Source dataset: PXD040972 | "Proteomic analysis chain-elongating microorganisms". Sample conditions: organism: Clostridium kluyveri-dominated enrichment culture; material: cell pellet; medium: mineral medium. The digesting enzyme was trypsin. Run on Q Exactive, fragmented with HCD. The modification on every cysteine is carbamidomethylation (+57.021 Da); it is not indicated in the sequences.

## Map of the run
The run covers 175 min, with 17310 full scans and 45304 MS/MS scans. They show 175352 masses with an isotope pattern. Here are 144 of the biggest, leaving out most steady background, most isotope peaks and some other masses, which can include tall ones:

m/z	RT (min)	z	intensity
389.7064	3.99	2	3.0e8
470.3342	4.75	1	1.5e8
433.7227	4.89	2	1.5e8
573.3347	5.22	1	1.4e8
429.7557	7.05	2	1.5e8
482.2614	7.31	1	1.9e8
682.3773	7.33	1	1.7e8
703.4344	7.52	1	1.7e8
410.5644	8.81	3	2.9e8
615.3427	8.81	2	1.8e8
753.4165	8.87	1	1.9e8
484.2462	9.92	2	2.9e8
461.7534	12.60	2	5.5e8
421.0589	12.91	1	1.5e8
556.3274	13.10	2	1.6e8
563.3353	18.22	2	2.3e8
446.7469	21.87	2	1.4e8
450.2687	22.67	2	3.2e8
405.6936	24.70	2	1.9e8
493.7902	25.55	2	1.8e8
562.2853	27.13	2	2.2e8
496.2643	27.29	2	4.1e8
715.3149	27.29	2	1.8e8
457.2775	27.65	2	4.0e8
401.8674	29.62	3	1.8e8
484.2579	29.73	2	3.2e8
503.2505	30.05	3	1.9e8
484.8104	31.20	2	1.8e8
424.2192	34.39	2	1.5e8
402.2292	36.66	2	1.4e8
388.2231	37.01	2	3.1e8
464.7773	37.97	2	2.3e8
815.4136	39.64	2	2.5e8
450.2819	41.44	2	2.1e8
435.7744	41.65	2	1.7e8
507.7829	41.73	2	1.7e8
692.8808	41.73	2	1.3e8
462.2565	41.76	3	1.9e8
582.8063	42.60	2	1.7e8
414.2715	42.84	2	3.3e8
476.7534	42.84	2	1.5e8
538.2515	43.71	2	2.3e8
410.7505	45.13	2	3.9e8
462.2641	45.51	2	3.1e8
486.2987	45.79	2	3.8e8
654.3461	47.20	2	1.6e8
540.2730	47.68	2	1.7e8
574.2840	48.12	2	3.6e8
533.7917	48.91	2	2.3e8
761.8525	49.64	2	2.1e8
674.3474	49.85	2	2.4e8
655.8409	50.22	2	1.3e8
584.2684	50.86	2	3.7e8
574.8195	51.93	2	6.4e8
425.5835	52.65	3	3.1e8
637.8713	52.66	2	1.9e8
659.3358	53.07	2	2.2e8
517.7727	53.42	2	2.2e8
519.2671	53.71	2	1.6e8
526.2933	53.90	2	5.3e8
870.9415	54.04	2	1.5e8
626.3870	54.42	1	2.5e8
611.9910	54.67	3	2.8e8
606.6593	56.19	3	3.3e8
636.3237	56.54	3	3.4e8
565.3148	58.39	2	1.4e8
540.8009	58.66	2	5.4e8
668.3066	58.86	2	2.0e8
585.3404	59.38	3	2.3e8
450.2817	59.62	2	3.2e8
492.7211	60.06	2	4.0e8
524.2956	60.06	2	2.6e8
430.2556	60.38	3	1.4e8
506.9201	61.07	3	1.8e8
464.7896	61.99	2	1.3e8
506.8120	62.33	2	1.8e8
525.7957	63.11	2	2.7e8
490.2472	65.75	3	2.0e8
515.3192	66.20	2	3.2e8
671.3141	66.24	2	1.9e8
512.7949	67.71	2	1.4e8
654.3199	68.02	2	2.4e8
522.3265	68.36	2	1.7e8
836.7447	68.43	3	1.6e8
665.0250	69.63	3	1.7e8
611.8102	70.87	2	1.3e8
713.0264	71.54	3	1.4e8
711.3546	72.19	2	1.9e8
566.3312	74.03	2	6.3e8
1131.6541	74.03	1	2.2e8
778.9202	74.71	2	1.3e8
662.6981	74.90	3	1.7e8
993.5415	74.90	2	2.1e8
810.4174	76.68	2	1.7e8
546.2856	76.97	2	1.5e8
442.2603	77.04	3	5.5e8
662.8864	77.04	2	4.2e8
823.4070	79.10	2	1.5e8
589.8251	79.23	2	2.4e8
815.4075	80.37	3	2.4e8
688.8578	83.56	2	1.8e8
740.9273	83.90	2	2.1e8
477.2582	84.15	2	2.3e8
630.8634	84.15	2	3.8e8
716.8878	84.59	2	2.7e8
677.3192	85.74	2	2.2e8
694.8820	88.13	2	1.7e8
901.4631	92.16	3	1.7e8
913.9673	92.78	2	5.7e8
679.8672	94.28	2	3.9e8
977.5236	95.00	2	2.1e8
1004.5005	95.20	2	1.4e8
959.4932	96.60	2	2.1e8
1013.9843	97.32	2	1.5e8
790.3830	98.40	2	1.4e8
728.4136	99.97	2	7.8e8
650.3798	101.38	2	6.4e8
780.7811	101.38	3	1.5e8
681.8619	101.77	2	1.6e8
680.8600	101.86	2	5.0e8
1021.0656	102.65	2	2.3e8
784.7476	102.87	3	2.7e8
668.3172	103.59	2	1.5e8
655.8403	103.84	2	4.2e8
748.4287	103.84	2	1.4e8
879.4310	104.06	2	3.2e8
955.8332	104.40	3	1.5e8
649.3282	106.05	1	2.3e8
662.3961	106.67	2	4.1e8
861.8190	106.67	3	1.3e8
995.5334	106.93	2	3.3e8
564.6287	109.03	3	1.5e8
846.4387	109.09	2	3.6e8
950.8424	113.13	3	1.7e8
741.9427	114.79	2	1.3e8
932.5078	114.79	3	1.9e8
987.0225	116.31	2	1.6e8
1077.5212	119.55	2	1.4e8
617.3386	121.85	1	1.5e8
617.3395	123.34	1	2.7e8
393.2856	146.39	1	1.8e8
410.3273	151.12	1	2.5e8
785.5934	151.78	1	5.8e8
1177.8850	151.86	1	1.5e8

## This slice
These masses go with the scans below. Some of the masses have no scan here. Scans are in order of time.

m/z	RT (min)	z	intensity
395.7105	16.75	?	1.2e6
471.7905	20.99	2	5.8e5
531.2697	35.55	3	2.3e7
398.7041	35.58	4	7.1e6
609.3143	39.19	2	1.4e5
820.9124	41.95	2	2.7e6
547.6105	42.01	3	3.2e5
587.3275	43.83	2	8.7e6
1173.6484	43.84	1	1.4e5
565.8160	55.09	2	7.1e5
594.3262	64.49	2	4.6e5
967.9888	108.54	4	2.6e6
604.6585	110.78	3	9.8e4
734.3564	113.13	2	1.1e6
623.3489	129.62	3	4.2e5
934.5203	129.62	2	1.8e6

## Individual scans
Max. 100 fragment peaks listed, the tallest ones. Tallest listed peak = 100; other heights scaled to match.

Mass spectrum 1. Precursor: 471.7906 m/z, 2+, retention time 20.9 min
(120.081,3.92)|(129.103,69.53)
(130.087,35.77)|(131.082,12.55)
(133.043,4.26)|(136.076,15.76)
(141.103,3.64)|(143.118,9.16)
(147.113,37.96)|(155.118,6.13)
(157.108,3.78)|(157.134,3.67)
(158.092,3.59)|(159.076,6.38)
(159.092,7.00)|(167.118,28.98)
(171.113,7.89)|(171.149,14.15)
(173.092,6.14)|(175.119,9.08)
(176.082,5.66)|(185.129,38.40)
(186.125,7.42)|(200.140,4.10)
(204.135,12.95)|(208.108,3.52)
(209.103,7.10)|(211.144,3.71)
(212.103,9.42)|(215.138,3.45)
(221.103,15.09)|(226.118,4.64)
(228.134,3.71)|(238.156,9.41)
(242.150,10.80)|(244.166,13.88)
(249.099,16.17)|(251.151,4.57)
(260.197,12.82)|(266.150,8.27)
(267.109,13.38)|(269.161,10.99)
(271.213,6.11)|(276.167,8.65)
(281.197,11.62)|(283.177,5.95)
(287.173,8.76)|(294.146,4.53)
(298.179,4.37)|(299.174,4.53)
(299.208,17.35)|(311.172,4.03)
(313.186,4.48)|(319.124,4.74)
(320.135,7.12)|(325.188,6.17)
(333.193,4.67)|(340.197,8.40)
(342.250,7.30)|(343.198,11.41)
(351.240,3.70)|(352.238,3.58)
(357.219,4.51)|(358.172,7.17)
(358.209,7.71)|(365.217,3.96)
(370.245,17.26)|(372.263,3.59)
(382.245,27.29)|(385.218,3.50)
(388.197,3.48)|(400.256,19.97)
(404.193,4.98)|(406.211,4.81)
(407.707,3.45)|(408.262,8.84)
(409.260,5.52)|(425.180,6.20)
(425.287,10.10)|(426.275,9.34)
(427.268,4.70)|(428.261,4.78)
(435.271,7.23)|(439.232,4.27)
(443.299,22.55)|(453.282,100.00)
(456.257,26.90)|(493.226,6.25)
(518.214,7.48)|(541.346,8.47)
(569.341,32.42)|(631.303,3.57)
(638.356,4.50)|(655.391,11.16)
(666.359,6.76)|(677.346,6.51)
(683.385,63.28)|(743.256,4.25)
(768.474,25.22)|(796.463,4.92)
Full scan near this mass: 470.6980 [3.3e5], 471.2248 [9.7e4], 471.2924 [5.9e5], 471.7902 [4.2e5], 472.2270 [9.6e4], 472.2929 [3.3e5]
Peak annotations:
y1-H2O: 129.103
b6: 683.385
y1: 147.113
y1-NH3: 130.087
b5: 569.341
b4: 456.257
a7: 768.474
y4 2+: 244.166
y2: 260.197
a6: 655.391
b5-H2O 2+: 276.167
a5: 541.346
b6-NH3: 666.359
b7: 796.463
a4: 428.261
b6-H2O 2+: 333.193
b4-NH3: 439.232
b3: 385.218
Proposed sequence: REVALNIK, 95%

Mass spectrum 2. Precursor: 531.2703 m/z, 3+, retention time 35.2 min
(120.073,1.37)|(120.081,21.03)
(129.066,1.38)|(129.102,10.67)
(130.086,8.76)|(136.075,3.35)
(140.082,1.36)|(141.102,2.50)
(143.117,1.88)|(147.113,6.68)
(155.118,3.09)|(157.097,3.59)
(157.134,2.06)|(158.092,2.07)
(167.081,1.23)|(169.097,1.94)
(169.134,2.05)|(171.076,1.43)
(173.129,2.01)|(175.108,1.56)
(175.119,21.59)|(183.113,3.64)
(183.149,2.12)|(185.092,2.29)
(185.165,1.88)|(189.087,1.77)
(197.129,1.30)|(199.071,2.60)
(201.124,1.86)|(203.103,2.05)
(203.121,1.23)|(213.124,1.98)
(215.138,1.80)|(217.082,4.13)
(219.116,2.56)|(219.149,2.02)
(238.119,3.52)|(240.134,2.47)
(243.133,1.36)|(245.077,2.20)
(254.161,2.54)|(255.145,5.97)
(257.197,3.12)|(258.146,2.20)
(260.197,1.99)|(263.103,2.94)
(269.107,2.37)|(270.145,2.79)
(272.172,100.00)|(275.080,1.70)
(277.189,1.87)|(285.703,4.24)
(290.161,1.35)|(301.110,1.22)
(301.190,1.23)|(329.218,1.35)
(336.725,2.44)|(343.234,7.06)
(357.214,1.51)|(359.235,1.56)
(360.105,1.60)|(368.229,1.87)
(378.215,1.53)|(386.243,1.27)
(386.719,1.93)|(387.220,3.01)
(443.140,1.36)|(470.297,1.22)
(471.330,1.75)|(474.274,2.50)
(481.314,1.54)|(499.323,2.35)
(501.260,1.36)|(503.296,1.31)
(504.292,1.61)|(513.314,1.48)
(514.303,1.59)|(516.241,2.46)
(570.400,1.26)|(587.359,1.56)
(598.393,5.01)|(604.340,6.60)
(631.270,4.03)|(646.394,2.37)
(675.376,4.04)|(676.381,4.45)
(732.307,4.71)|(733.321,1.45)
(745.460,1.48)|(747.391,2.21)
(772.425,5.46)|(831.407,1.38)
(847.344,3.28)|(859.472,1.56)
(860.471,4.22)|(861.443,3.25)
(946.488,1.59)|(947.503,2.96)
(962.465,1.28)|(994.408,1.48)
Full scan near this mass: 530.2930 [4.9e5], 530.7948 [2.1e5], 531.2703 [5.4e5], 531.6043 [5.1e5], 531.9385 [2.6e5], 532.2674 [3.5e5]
Peak annotations:
y2: 272.172
y1: 175.119
immonium F: 120.081
b2 2+: 129.102
y2-NH3: 255.145
b5: 598.393
y6: 732.307
int. DT: 217.082
y5: 631.270
y7: 847.344
b2: 257.197
int. FD: 263.103
int. DT-H2O: 199.071
y2-H2O: 254.161
y4: 516.241
b4: 499.323
int. DE: 245.077
y1-NH3: 158.092
int. E[Methyl]V-CO: 215.138
int. DT-CO: 189.087
a4: 471.330
int. DED: 360.105
b4-H2O: 481.314
b6: 745.460
y8: 994.408
int. E[Methyl]V: 243.133
a5: 570.400
int. KE[Methyl]VV: 470.297
Proposed sequence: KKE[Methyl]VVFDTDEDPR, 55%

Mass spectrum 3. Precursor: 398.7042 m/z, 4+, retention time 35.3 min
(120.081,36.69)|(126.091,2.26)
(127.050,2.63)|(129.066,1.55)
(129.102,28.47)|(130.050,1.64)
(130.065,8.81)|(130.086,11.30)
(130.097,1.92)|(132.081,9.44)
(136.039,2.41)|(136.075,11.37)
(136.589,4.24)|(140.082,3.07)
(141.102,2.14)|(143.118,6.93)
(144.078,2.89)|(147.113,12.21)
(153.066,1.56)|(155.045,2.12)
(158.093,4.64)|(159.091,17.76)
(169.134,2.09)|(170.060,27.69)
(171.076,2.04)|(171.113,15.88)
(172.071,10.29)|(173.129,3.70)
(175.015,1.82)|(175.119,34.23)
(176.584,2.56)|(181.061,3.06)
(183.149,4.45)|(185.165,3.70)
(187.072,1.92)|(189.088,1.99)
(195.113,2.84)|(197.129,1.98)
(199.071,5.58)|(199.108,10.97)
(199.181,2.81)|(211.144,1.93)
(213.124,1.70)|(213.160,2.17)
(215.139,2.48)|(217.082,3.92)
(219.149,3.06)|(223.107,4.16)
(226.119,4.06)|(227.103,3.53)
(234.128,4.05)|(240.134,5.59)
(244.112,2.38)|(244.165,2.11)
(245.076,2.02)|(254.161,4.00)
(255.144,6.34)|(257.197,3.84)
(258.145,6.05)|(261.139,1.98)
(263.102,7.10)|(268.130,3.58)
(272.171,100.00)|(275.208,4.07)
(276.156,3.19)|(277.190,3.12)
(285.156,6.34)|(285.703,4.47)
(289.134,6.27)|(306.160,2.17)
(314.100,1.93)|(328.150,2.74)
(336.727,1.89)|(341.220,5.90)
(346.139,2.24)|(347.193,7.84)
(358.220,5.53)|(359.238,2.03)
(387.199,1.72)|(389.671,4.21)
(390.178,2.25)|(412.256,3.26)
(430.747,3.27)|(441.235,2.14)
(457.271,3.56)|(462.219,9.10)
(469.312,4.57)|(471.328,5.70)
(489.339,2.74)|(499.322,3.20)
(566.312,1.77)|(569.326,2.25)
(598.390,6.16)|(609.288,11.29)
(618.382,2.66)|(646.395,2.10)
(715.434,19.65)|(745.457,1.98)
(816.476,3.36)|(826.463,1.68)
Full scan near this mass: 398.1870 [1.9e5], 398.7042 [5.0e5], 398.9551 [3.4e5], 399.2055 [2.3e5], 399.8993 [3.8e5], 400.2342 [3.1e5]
Peak annotations:
y2: 272.171
immonium F: 120.081
y1: 175.119
b2 2+: 129.102
y2-NH3: 255.144
b5: 598.390
a4: 471.328
y1-NH3: 158.093
y2 2+: 136.589
y2-H2O: 254.161
b2: 257.197
b7 2+: 430.747
b4: 499.322
b6: 745.457
y3: 387.199
Proposed sequence: KKE[Methyl]VVFDTDEDPR, 80%

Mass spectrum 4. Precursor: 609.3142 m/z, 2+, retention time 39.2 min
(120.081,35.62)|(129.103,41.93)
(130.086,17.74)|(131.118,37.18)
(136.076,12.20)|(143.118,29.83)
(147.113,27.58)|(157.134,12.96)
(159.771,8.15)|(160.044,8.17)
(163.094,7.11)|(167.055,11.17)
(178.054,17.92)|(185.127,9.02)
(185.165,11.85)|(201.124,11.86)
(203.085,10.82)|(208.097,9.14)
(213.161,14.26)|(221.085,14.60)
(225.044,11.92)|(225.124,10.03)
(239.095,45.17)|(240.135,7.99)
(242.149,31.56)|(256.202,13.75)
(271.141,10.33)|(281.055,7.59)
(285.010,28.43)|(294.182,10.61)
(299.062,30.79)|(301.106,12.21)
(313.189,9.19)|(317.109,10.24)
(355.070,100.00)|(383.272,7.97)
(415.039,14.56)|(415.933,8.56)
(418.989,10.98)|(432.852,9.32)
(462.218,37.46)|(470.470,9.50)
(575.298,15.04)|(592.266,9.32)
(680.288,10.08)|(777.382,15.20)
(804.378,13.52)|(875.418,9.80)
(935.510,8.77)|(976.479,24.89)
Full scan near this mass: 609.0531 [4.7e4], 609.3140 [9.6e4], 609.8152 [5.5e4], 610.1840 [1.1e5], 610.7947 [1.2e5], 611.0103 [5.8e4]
Peak annotations:
y1-H2O: 129.103
y4: 462.218
b2: 242.149
y1: 147.113
y9: 976.479
y1-NH3: 130.086
y7: 777.382
y5: 575.298
int. AQA: 271.141
b2-NH3: 225.124
b3: 313.189
Proposed sequence: LQAQAMIN[Deamidated]AEK, 90%

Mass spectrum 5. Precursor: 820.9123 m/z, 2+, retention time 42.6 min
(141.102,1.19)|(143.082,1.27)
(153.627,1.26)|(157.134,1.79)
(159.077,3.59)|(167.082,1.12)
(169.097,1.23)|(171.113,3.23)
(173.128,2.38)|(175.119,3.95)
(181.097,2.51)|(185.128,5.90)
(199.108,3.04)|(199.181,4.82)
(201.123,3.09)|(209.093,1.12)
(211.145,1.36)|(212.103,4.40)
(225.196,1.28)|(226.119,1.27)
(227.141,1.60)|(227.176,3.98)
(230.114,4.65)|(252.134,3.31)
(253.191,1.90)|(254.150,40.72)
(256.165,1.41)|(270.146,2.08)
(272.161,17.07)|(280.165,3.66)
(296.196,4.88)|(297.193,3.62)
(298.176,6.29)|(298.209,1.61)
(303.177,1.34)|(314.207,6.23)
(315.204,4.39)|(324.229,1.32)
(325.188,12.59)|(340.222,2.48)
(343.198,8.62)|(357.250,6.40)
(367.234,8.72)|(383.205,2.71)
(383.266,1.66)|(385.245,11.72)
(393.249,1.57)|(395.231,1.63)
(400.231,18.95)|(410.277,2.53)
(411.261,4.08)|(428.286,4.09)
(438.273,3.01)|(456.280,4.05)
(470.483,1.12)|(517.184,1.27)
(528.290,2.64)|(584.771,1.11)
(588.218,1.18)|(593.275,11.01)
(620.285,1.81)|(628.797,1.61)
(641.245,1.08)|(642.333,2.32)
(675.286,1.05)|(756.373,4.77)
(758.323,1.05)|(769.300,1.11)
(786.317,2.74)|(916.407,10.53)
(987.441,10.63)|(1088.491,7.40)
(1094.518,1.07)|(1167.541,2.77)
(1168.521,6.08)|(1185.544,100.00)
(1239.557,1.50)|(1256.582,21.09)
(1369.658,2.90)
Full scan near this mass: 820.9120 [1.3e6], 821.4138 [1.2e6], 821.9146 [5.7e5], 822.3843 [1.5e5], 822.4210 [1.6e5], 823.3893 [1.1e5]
Peak annotations:
y10: 1185.544
b3-H2O: 254.150
y11: 1256.582
y3: 400.231
b3: 272.161
b4: 385.245
y10 2+: 593.275
y8: 987.441
y7: 916.407
b4-H2O: 367.234
y9: 1088.491
a4: 357.250
int. SLL: 314.207
y10-NH3: 1168.521
int. LA: 185.128
int. SLL-H2O: 296.196
int. LL-CO: 199.181
y6: 756.373
a5: 428.286
b5: 456.280
int. LL: 227.176
y1: 175.119
b2: 159.077
int. APT-H2O: 252.134
int. PT-CO: 171.113
int. SL: 201.123
int. PT: 199.108
b5-H2O: 438.273
y12: 1369.658
y10-H2O: 1167.541
y3-NH3: 383.205
y4: 528.290
int. PT-H2O: 181.097
int. SL-CO: 173.128
y5: 642.333
int. APT: 270.146
y11-NH3 2+: 620.285
int. LA-CO: 157.134
y11 2+: 628.797
y11-NH3: 1239.557
y2: 303.177
int. QP: 226.119
int. CNNQ: 517.184
int. AP: 169.097
int. AP-CO: 141.102
Proposed sequence: ASLLAPTACNNQPQR, 99%

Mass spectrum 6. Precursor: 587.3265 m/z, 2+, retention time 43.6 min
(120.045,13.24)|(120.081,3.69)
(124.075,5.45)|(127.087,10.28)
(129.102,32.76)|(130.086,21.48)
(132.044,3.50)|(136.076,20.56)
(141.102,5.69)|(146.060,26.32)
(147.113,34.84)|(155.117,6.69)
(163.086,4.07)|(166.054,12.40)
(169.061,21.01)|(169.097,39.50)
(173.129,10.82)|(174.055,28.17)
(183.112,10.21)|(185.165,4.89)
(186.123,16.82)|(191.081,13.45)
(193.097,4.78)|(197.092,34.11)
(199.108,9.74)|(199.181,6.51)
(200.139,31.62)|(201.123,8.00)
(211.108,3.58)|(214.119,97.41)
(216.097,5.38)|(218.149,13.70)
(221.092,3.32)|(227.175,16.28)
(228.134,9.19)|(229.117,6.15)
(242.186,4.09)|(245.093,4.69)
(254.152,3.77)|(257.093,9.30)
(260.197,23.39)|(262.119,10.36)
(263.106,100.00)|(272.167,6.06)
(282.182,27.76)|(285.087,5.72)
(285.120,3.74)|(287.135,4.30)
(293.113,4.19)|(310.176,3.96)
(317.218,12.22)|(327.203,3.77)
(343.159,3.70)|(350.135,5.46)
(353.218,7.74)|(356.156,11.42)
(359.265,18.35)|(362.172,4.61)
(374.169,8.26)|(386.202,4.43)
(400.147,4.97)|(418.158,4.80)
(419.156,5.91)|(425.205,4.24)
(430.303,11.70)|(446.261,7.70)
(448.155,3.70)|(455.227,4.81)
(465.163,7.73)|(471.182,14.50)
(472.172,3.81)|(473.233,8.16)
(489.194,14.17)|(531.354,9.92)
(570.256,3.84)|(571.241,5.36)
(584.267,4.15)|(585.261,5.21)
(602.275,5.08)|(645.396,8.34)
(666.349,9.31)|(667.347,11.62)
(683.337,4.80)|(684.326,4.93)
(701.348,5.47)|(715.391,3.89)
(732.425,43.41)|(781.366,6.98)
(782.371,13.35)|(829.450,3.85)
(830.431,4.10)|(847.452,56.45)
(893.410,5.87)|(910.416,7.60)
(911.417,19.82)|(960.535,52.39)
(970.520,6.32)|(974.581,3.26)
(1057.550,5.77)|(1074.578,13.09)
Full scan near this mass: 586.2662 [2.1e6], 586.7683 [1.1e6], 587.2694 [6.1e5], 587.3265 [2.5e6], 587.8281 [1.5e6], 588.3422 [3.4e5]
Peak annotations:
b2: 214.119
y8: 847.452
y9: 960.535
y7: 732.425
y1: 147.113
b2-NH3: 197.092
y1-H2O: 129.102
y2: 260.197
y1-NH3: 130.086
y3: 359.265
a2: 186.123
y10: 1074.578
y4: 430.303
y5: 531.354
y6: 645.396
int. SNTA: 374.169
y10-NH3: 1057.550
int. DSNT: 418.158
int. NTAV: 386.202
int. NTA: 287.135
b4-NH3: 425.205
y8-NH3: 830.431
y2-H2O: 242.186
b3-NH3: 310.176
b3: 327.203
int. NLD: 343.159
Proposed sequence: VNLDSNTAVIK, 99%

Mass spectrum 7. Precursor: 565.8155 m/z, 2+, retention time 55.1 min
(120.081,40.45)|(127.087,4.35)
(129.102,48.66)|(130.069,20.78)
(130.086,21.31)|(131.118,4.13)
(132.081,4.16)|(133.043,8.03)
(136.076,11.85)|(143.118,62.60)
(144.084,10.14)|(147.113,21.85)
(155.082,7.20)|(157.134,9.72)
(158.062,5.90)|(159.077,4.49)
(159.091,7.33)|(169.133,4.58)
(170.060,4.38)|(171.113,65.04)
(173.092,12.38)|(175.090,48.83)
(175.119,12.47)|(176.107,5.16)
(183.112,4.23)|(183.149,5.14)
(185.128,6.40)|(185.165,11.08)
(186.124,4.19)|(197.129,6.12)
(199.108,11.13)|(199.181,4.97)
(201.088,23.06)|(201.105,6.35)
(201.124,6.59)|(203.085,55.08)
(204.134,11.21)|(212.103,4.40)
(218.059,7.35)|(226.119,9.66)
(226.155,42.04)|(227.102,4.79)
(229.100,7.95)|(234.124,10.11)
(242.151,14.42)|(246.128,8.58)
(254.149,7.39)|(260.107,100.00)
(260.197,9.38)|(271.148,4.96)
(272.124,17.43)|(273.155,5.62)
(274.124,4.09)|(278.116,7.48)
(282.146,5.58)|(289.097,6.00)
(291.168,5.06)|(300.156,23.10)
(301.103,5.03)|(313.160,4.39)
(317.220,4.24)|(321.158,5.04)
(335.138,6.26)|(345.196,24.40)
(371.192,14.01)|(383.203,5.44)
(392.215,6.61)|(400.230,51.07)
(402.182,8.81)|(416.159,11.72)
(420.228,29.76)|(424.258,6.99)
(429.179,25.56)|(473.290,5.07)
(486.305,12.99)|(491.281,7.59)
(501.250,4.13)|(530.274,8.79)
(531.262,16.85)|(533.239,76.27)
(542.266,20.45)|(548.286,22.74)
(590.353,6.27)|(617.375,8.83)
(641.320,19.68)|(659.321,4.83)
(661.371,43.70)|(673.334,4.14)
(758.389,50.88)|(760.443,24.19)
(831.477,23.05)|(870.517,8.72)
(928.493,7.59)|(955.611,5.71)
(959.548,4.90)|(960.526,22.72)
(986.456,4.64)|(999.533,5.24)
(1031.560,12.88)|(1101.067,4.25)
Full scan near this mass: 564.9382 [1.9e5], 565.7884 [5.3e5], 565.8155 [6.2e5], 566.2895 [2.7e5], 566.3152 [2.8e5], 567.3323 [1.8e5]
Peak annotations:
b2: 171.113
a2: 143.118
y1-H2O: 129.102
y5: 661.371
y3: 420.228
y6: 760.443
b3: 300.156
y7: 831.477
y4: 548.286
y8: 960.526
y1: 147.113
y1-NH3: 130.086
int. AEA: 272.124
y4-NH3: 531.262
b4: 371.192
y9: 1031.560
y2: 260.197
int. IQC: 402.182
y4-H2O: 530.274
immonium C(cam): 133.043
b3-H2O: 282.146
int. VIQC: 501.250
Proposed sequence: VAEAVIQCLK, 99%

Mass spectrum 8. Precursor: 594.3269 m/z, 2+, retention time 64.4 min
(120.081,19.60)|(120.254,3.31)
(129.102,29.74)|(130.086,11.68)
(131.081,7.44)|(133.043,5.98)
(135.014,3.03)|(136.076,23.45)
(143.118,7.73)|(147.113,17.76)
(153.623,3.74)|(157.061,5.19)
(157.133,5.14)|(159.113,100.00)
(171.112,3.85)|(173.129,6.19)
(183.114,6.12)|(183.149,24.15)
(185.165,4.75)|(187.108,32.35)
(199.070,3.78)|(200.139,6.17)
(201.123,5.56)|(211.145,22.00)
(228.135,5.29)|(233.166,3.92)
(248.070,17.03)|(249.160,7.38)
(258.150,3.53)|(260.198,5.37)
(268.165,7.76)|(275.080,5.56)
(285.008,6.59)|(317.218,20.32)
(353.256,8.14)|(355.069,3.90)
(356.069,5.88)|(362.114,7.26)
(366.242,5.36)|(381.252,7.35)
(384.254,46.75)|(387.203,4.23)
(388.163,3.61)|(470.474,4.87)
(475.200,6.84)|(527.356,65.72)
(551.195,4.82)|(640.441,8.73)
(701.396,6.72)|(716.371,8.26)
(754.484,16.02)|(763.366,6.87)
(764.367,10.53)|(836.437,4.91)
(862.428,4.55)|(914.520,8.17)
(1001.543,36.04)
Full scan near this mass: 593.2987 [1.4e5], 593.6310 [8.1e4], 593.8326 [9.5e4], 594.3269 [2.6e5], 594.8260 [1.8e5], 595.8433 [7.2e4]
Peak annotations:
a2: 159.113
y5: 527.356
y9: 1001.543
b2: 187.108
y1-H2O: 129.102
int. LP-CO: 183.149
int. LP: 211.145
y3: 317.218
y1: 147.113
int. SC: 248.070
y7: 754.484
y1-NH3: 130.086
y6: 640.441
y8: 914.520
int. PIG: 268.165
int. IG-CO: 143.118
int. LPIG: 381.252
int. SCN: 362.114
int. SCNL: 475.200
int. NL-CO: 200.139
immonium C(cam): 133.043
int. CN: 275.080
y2: 260.198
int. NL: 228.135
int. IG: 171.112
int. CNL: 388.163
Proposed sequence: SVSCNLPIGLK, 99%

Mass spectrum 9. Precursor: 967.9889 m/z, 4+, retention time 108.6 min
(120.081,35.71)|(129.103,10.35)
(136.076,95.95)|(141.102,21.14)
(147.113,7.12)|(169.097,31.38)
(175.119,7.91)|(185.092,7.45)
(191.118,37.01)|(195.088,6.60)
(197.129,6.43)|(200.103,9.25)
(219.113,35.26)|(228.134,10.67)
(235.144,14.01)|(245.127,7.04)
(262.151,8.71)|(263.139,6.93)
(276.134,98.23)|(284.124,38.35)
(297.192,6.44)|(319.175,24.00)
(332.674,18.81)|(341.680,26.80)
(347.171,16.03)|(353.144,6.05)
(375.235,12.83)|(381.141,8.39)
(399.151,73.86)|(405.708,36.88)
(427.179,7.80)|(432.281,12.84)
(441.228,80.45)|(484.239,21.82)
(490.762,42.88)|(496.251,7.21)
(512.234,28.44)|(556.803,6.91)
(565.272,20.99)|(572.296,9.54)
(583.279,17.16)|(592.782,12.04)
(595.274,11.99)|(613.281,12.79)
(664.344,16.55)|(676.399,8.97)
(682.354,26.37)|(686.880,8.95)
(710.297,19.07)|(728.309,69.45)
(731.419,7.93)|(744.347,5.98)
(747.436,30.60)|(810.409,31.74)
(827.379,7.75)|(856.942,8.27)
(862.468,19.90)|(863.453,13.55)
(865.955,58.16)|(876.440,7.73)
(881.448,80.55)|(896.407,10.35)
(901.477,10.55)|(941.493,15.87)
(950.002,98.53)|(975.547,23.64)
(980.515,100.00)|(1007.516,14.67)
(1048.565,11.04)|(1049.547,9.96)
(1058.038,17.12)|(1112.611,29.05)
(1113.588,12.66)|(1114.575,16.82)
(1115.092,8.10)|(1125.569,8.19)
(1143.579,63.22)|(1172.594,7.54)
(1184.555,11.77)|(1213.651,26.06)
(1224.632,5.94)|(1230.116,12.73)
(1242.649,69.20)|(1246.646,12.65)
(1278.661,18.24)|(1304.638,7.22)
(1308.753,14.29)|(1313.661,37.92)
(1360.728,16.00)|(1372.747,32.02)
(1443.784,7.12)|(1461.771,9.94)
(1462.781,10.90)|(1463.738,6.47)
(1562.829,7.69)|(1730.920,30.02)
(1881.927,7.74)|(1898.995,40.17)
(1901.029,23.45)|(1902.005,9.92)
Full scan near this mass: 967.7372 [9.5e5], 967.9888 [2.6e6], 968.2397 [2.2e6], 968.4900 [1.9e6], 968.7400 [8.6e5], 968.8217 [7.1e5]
Peak annotations:
b10: 980.515
y18 2+: 950.002
immonium Y: 136.076
b9: 881.448
b9 2+: 441.228
int. PADD: 399.151
b12: 1242.649
b11: 1143.579
y16 2+: 865.955
b10 2+: 490.762
y18: 1898.995
int. PAD: 284.124
y25 2+: 1313.661
b8 2+: 405.708
immonium F: 120.081
b8: 810.409
int. PA: 169.097
y7: 747.436
y16: 1730.920
y10: 1112.611
int. PADDL: 512.234
b7 2+: 341.680
b7: 682.354
y11: 1213.651
y9: 975.547
int. PA-CO: 141.102
b6-H2O: 565.272
y8: 862.468
b7-H2O 2+: 332.674
b6: 583.279
y20 2+: 1058.038
y21 2+: 1114.575
b7-H2O: 664.344
y12: 1360.728
y18-NH3 2+: 941.493
y19 2+: 1007.516
int. VY-CO: 235.144
y3: 375.235
int. PADDLT: 613.281
y13 isotope: 1462.781
int. VQ: 228.134
y17 2+: 901.477
y13: 1461.771
b11 2+: 572.296
int. QA: 200.103
y6: 676.399
y2: 262.151
b11-H2O: 1125.569
y1: 175.119
y14: 1562.829
y25-H2O 2+: 1304.638
b5: 496.251
y2-NH3: 245.127
int. VY: 263.139
y10 2+: 556.803
b2: 195.088
int. VP: 197.129
b12-H2O: 1224.632
Proposed sequence: HGSITSVQAVYVPADDLTDPAPATTFTHLDATTVLSR at M+1, 99%

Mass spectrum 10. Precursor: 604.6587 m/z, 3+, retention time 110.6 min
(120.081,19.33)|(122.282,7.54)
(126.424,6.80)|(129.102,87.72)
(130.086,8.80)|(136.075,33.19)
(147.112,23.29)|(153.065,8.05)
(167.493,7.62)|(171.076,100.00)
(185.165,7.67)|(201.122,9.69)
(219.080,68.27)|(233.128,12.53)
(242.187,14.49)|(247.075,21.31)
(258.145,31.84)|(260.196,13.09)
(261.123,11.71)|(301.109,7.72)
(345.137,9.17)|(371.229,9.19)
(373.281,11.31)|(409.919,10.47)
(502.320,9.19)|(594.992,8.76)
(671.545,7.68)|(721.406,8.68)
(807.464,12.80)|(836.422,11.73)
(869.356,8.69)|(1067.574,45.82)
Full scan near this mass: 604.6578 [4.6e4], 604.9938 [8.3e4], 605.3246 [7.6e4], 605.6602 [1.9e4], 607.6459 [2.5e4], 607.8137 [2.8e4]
Peak annotations:
y1-H2O: 129.102
a2: 219.080
y9: 1067.574
immonium Y: 136.075
int. SGL: 258.145
y1: 147.112
b2: 247.075
y2-H2O: 242.187
y2: 260.196
y7: 807.464
y3: 373.281
int. SGLL: 371.229
y4: 502.320
y1-NH3: 130.086
Proposed sequence: DMSGLLKPYAAYELIK, 90%

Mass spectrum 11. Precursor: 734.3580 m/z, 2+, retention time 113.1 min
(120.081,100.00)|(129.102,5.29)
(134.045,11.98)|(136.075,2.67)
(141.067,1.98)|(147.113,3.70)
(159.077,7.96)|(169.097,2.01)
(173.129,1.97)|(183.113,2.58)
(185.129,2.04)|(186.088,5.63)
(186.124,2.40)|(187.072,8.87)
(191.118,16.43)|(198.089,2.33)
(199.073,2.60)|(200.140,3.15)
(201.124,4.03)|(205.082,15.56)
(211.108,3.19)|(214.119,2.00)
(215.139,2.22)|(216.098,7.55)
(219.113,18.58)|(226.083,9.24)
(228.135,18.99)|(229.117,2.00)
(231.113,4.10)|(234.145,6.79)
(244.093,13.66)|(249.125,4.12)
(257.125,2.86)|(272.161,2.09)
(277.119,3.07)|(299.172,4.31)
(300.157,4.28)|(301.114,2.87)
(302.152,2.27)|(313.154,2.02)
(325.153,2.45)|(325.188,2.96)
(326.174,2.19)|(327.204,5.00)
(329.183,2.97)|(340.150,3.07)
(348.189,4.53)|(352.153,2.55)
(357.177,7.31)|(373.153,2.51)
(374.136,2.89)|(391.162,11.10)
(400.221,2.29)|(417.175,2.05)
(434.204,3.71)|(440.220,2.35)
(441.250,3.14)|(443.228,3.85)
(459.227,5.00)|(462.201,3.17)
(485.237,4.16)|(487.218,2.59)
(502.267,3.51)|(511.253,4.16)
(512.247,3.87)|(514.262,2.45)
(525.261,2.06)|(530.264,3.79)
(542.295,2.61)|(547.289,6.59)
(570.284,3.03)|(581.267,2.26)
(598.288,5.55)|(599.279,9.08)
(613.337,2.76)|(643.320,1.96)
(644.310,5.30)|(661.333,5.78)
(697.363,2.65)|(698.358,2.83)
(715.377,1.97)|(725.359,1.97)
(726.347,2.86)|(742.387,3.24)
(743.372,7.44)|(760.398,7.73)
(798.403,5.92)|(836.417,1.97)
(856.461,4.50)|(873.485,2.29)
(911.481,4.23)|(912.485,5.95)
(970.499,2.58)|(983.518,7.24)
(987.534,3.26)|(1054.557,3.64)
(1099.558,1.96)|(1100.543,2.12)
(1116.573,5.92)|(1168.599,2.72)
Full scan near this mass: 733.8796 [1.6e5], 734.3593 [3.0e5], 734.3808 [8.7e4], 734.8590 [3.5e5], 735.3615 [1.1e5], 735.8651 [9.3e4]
Peak annotations:
immonium F: 120.081
int. NL: 228.135
b2: 219.113
a2: 191.118
y2: 205.082
int. NE: 244.093
y1: 134.045
int. NEF: 391.162
int. NE-H2O: 226.083
y2-H2O: 187.072
b7: 760.398
int. TN: 216.098
b7-NH3: 743.372
int. LNE: 357.177
b5: 547.289
b10: 1116.573
b6: 661.333
b6-NH3: 644.310
int. LNV: 327.204
b8-NH3: 856.461
int. EF-CO: 249.125
int. TNLN: 443.228
b5-NH3: 530.264
b4: 434.204
b9: 987.534
b7-H2O: 742.387
int. NEFA: 462.201
int. NL-CO: 200.140
int. NLNV: 441.250
int. EF: 277.119
int. TNL: 329.183
b9-NH3: 970.499
y3: 352.153
int. NEF-H2O: 373.153
int. NV-CO: 186.124
int. TN-H2O: 198.089
int. ATNL: 400.221
b8: 873.485
b3-H2O: 302.152
b4-NH3: 417.175
int. NV: 214.119
prec-H2O 2+: 725.359
b6-H2O: 643.320
Proposed sequence: FATNLNVLNEFAD, 99%

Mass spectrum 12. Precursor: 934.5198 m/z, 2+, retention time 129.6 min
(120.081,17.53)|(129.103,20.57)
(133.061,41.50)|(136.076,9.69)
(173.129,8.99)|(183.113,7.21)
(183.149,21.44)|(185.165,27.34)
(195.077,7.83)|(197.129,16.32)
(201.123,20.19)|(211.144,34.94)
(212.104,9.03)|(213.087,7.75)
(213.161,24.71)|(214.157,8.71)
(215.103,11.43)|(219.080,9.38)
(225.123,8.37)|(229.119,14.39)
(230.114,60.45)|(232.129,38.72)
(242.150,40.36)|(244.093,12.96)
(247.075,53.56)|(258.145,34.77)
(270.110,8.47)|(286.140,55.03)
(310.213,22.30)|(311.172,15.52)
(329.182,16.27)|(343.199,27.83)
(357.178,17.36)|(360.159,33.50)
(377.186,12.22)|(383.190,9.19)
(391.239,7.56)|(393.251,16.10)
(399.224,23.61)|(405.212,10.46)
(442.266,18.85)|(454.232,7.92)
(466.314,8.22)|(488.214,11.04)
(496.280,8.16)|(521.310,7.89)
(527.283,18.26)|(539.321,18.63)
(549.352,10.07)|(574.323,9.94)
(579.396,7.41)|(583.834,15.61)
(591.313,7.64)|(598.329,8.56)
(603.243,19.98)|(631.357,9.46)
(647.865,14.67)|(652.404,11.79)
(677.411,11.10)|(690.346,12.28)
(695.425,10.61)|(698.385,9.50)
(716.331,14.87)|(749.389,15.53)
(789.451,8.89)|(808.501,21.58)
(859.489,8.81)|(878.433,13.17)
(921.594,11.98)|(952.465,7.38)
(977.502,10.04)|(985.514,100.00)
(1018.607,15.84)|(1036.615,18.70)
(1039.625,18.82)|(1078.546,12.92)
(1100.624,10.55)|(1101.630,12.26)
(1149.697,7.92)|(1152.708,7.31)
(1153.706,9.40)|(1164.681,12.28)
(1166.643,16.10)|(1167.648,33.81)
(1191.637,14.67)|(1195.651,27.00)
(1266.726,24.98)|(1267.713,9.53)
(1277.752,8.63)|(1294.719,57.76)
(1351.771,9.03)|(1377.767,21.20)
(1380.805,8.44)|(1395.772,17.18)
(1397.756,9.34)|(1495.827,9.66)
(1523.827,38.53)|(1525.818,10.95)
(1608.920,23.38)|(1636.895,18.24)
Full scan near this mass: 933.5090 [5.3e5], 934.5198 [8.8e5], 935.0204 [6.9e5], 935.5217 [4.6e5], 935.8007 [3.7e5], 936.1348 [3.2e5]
Peak annotations:
b8: 985.514
b11: 1294.719
b2: 247.075
y1: 133.061
y2: 232.129
b13: 1523.827
a10: 1167.648
b3: 360.159
int. TQI: 343.199
b10: 1195.651
a11: 1266.726
a14: 1608.920
int. PIV: 310.213
b12-H2O: 1377.767
b5: 603.243
int. IVTQ: 442.266
y9: 1039.625
int. PIVTQ: 539.321
b14: 1636.895
int. DIQ: 357.178
b12: 1395.772
int. VTQ: 329.182
int. VTQ-H2O: 311.172
b6: 716.331
b11 2+: 647.865
int. PIVTQI: 652.404
y2-NH3: 215.103
b4: 488.214
y5: 574.323
a13: 1495.827
b12 2+: 698.385
y10 isotope: 1153.706
a2: 219.080
b15-H2O 2+: 859.489
b10 2+: 598.329
y12: 1380.805
int. RPIV: 466.314
y10: 1152.708
Proposed sequence: MDIQDLLRPIVTQIVN, 99%

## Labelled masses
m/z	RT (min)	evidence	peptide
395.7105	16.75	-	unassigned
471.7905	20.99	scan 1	REVALNIK
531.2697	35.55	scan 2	KKE[Methyl]VVFDTDEDPR (uncertain)
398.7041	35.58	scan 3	KKE[Methyl]VVFDTDEDPR (uncertain)
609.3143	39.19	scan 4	LQAQAMIN[Deamidated]AEK
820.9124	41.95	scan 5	ASLLAPTACNNQPQR
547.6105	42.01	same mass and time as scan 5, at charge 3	ASLLAPTACNNQPQR
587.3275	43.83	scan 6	VNLDSNTAVIK
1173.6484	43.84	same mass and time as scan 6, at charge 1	VNLDSNTAVIK
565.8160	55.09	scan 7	VAEAVIQCLK
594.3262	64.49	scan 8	SVSCNLPIGLK
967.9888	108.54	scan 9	HGSITSVQAVYVPADDLTDPAPATTFTHLDATTVLSR at M+1
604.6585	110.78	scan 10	DMSGLLKPYAAYELIK
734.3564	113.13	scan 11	FATNLNVLNEFAD
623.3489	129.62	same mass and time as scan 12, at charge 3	MDIQDLLRPIVTQIVN
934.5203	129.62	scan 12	MDIQDLLRPIVTQIVN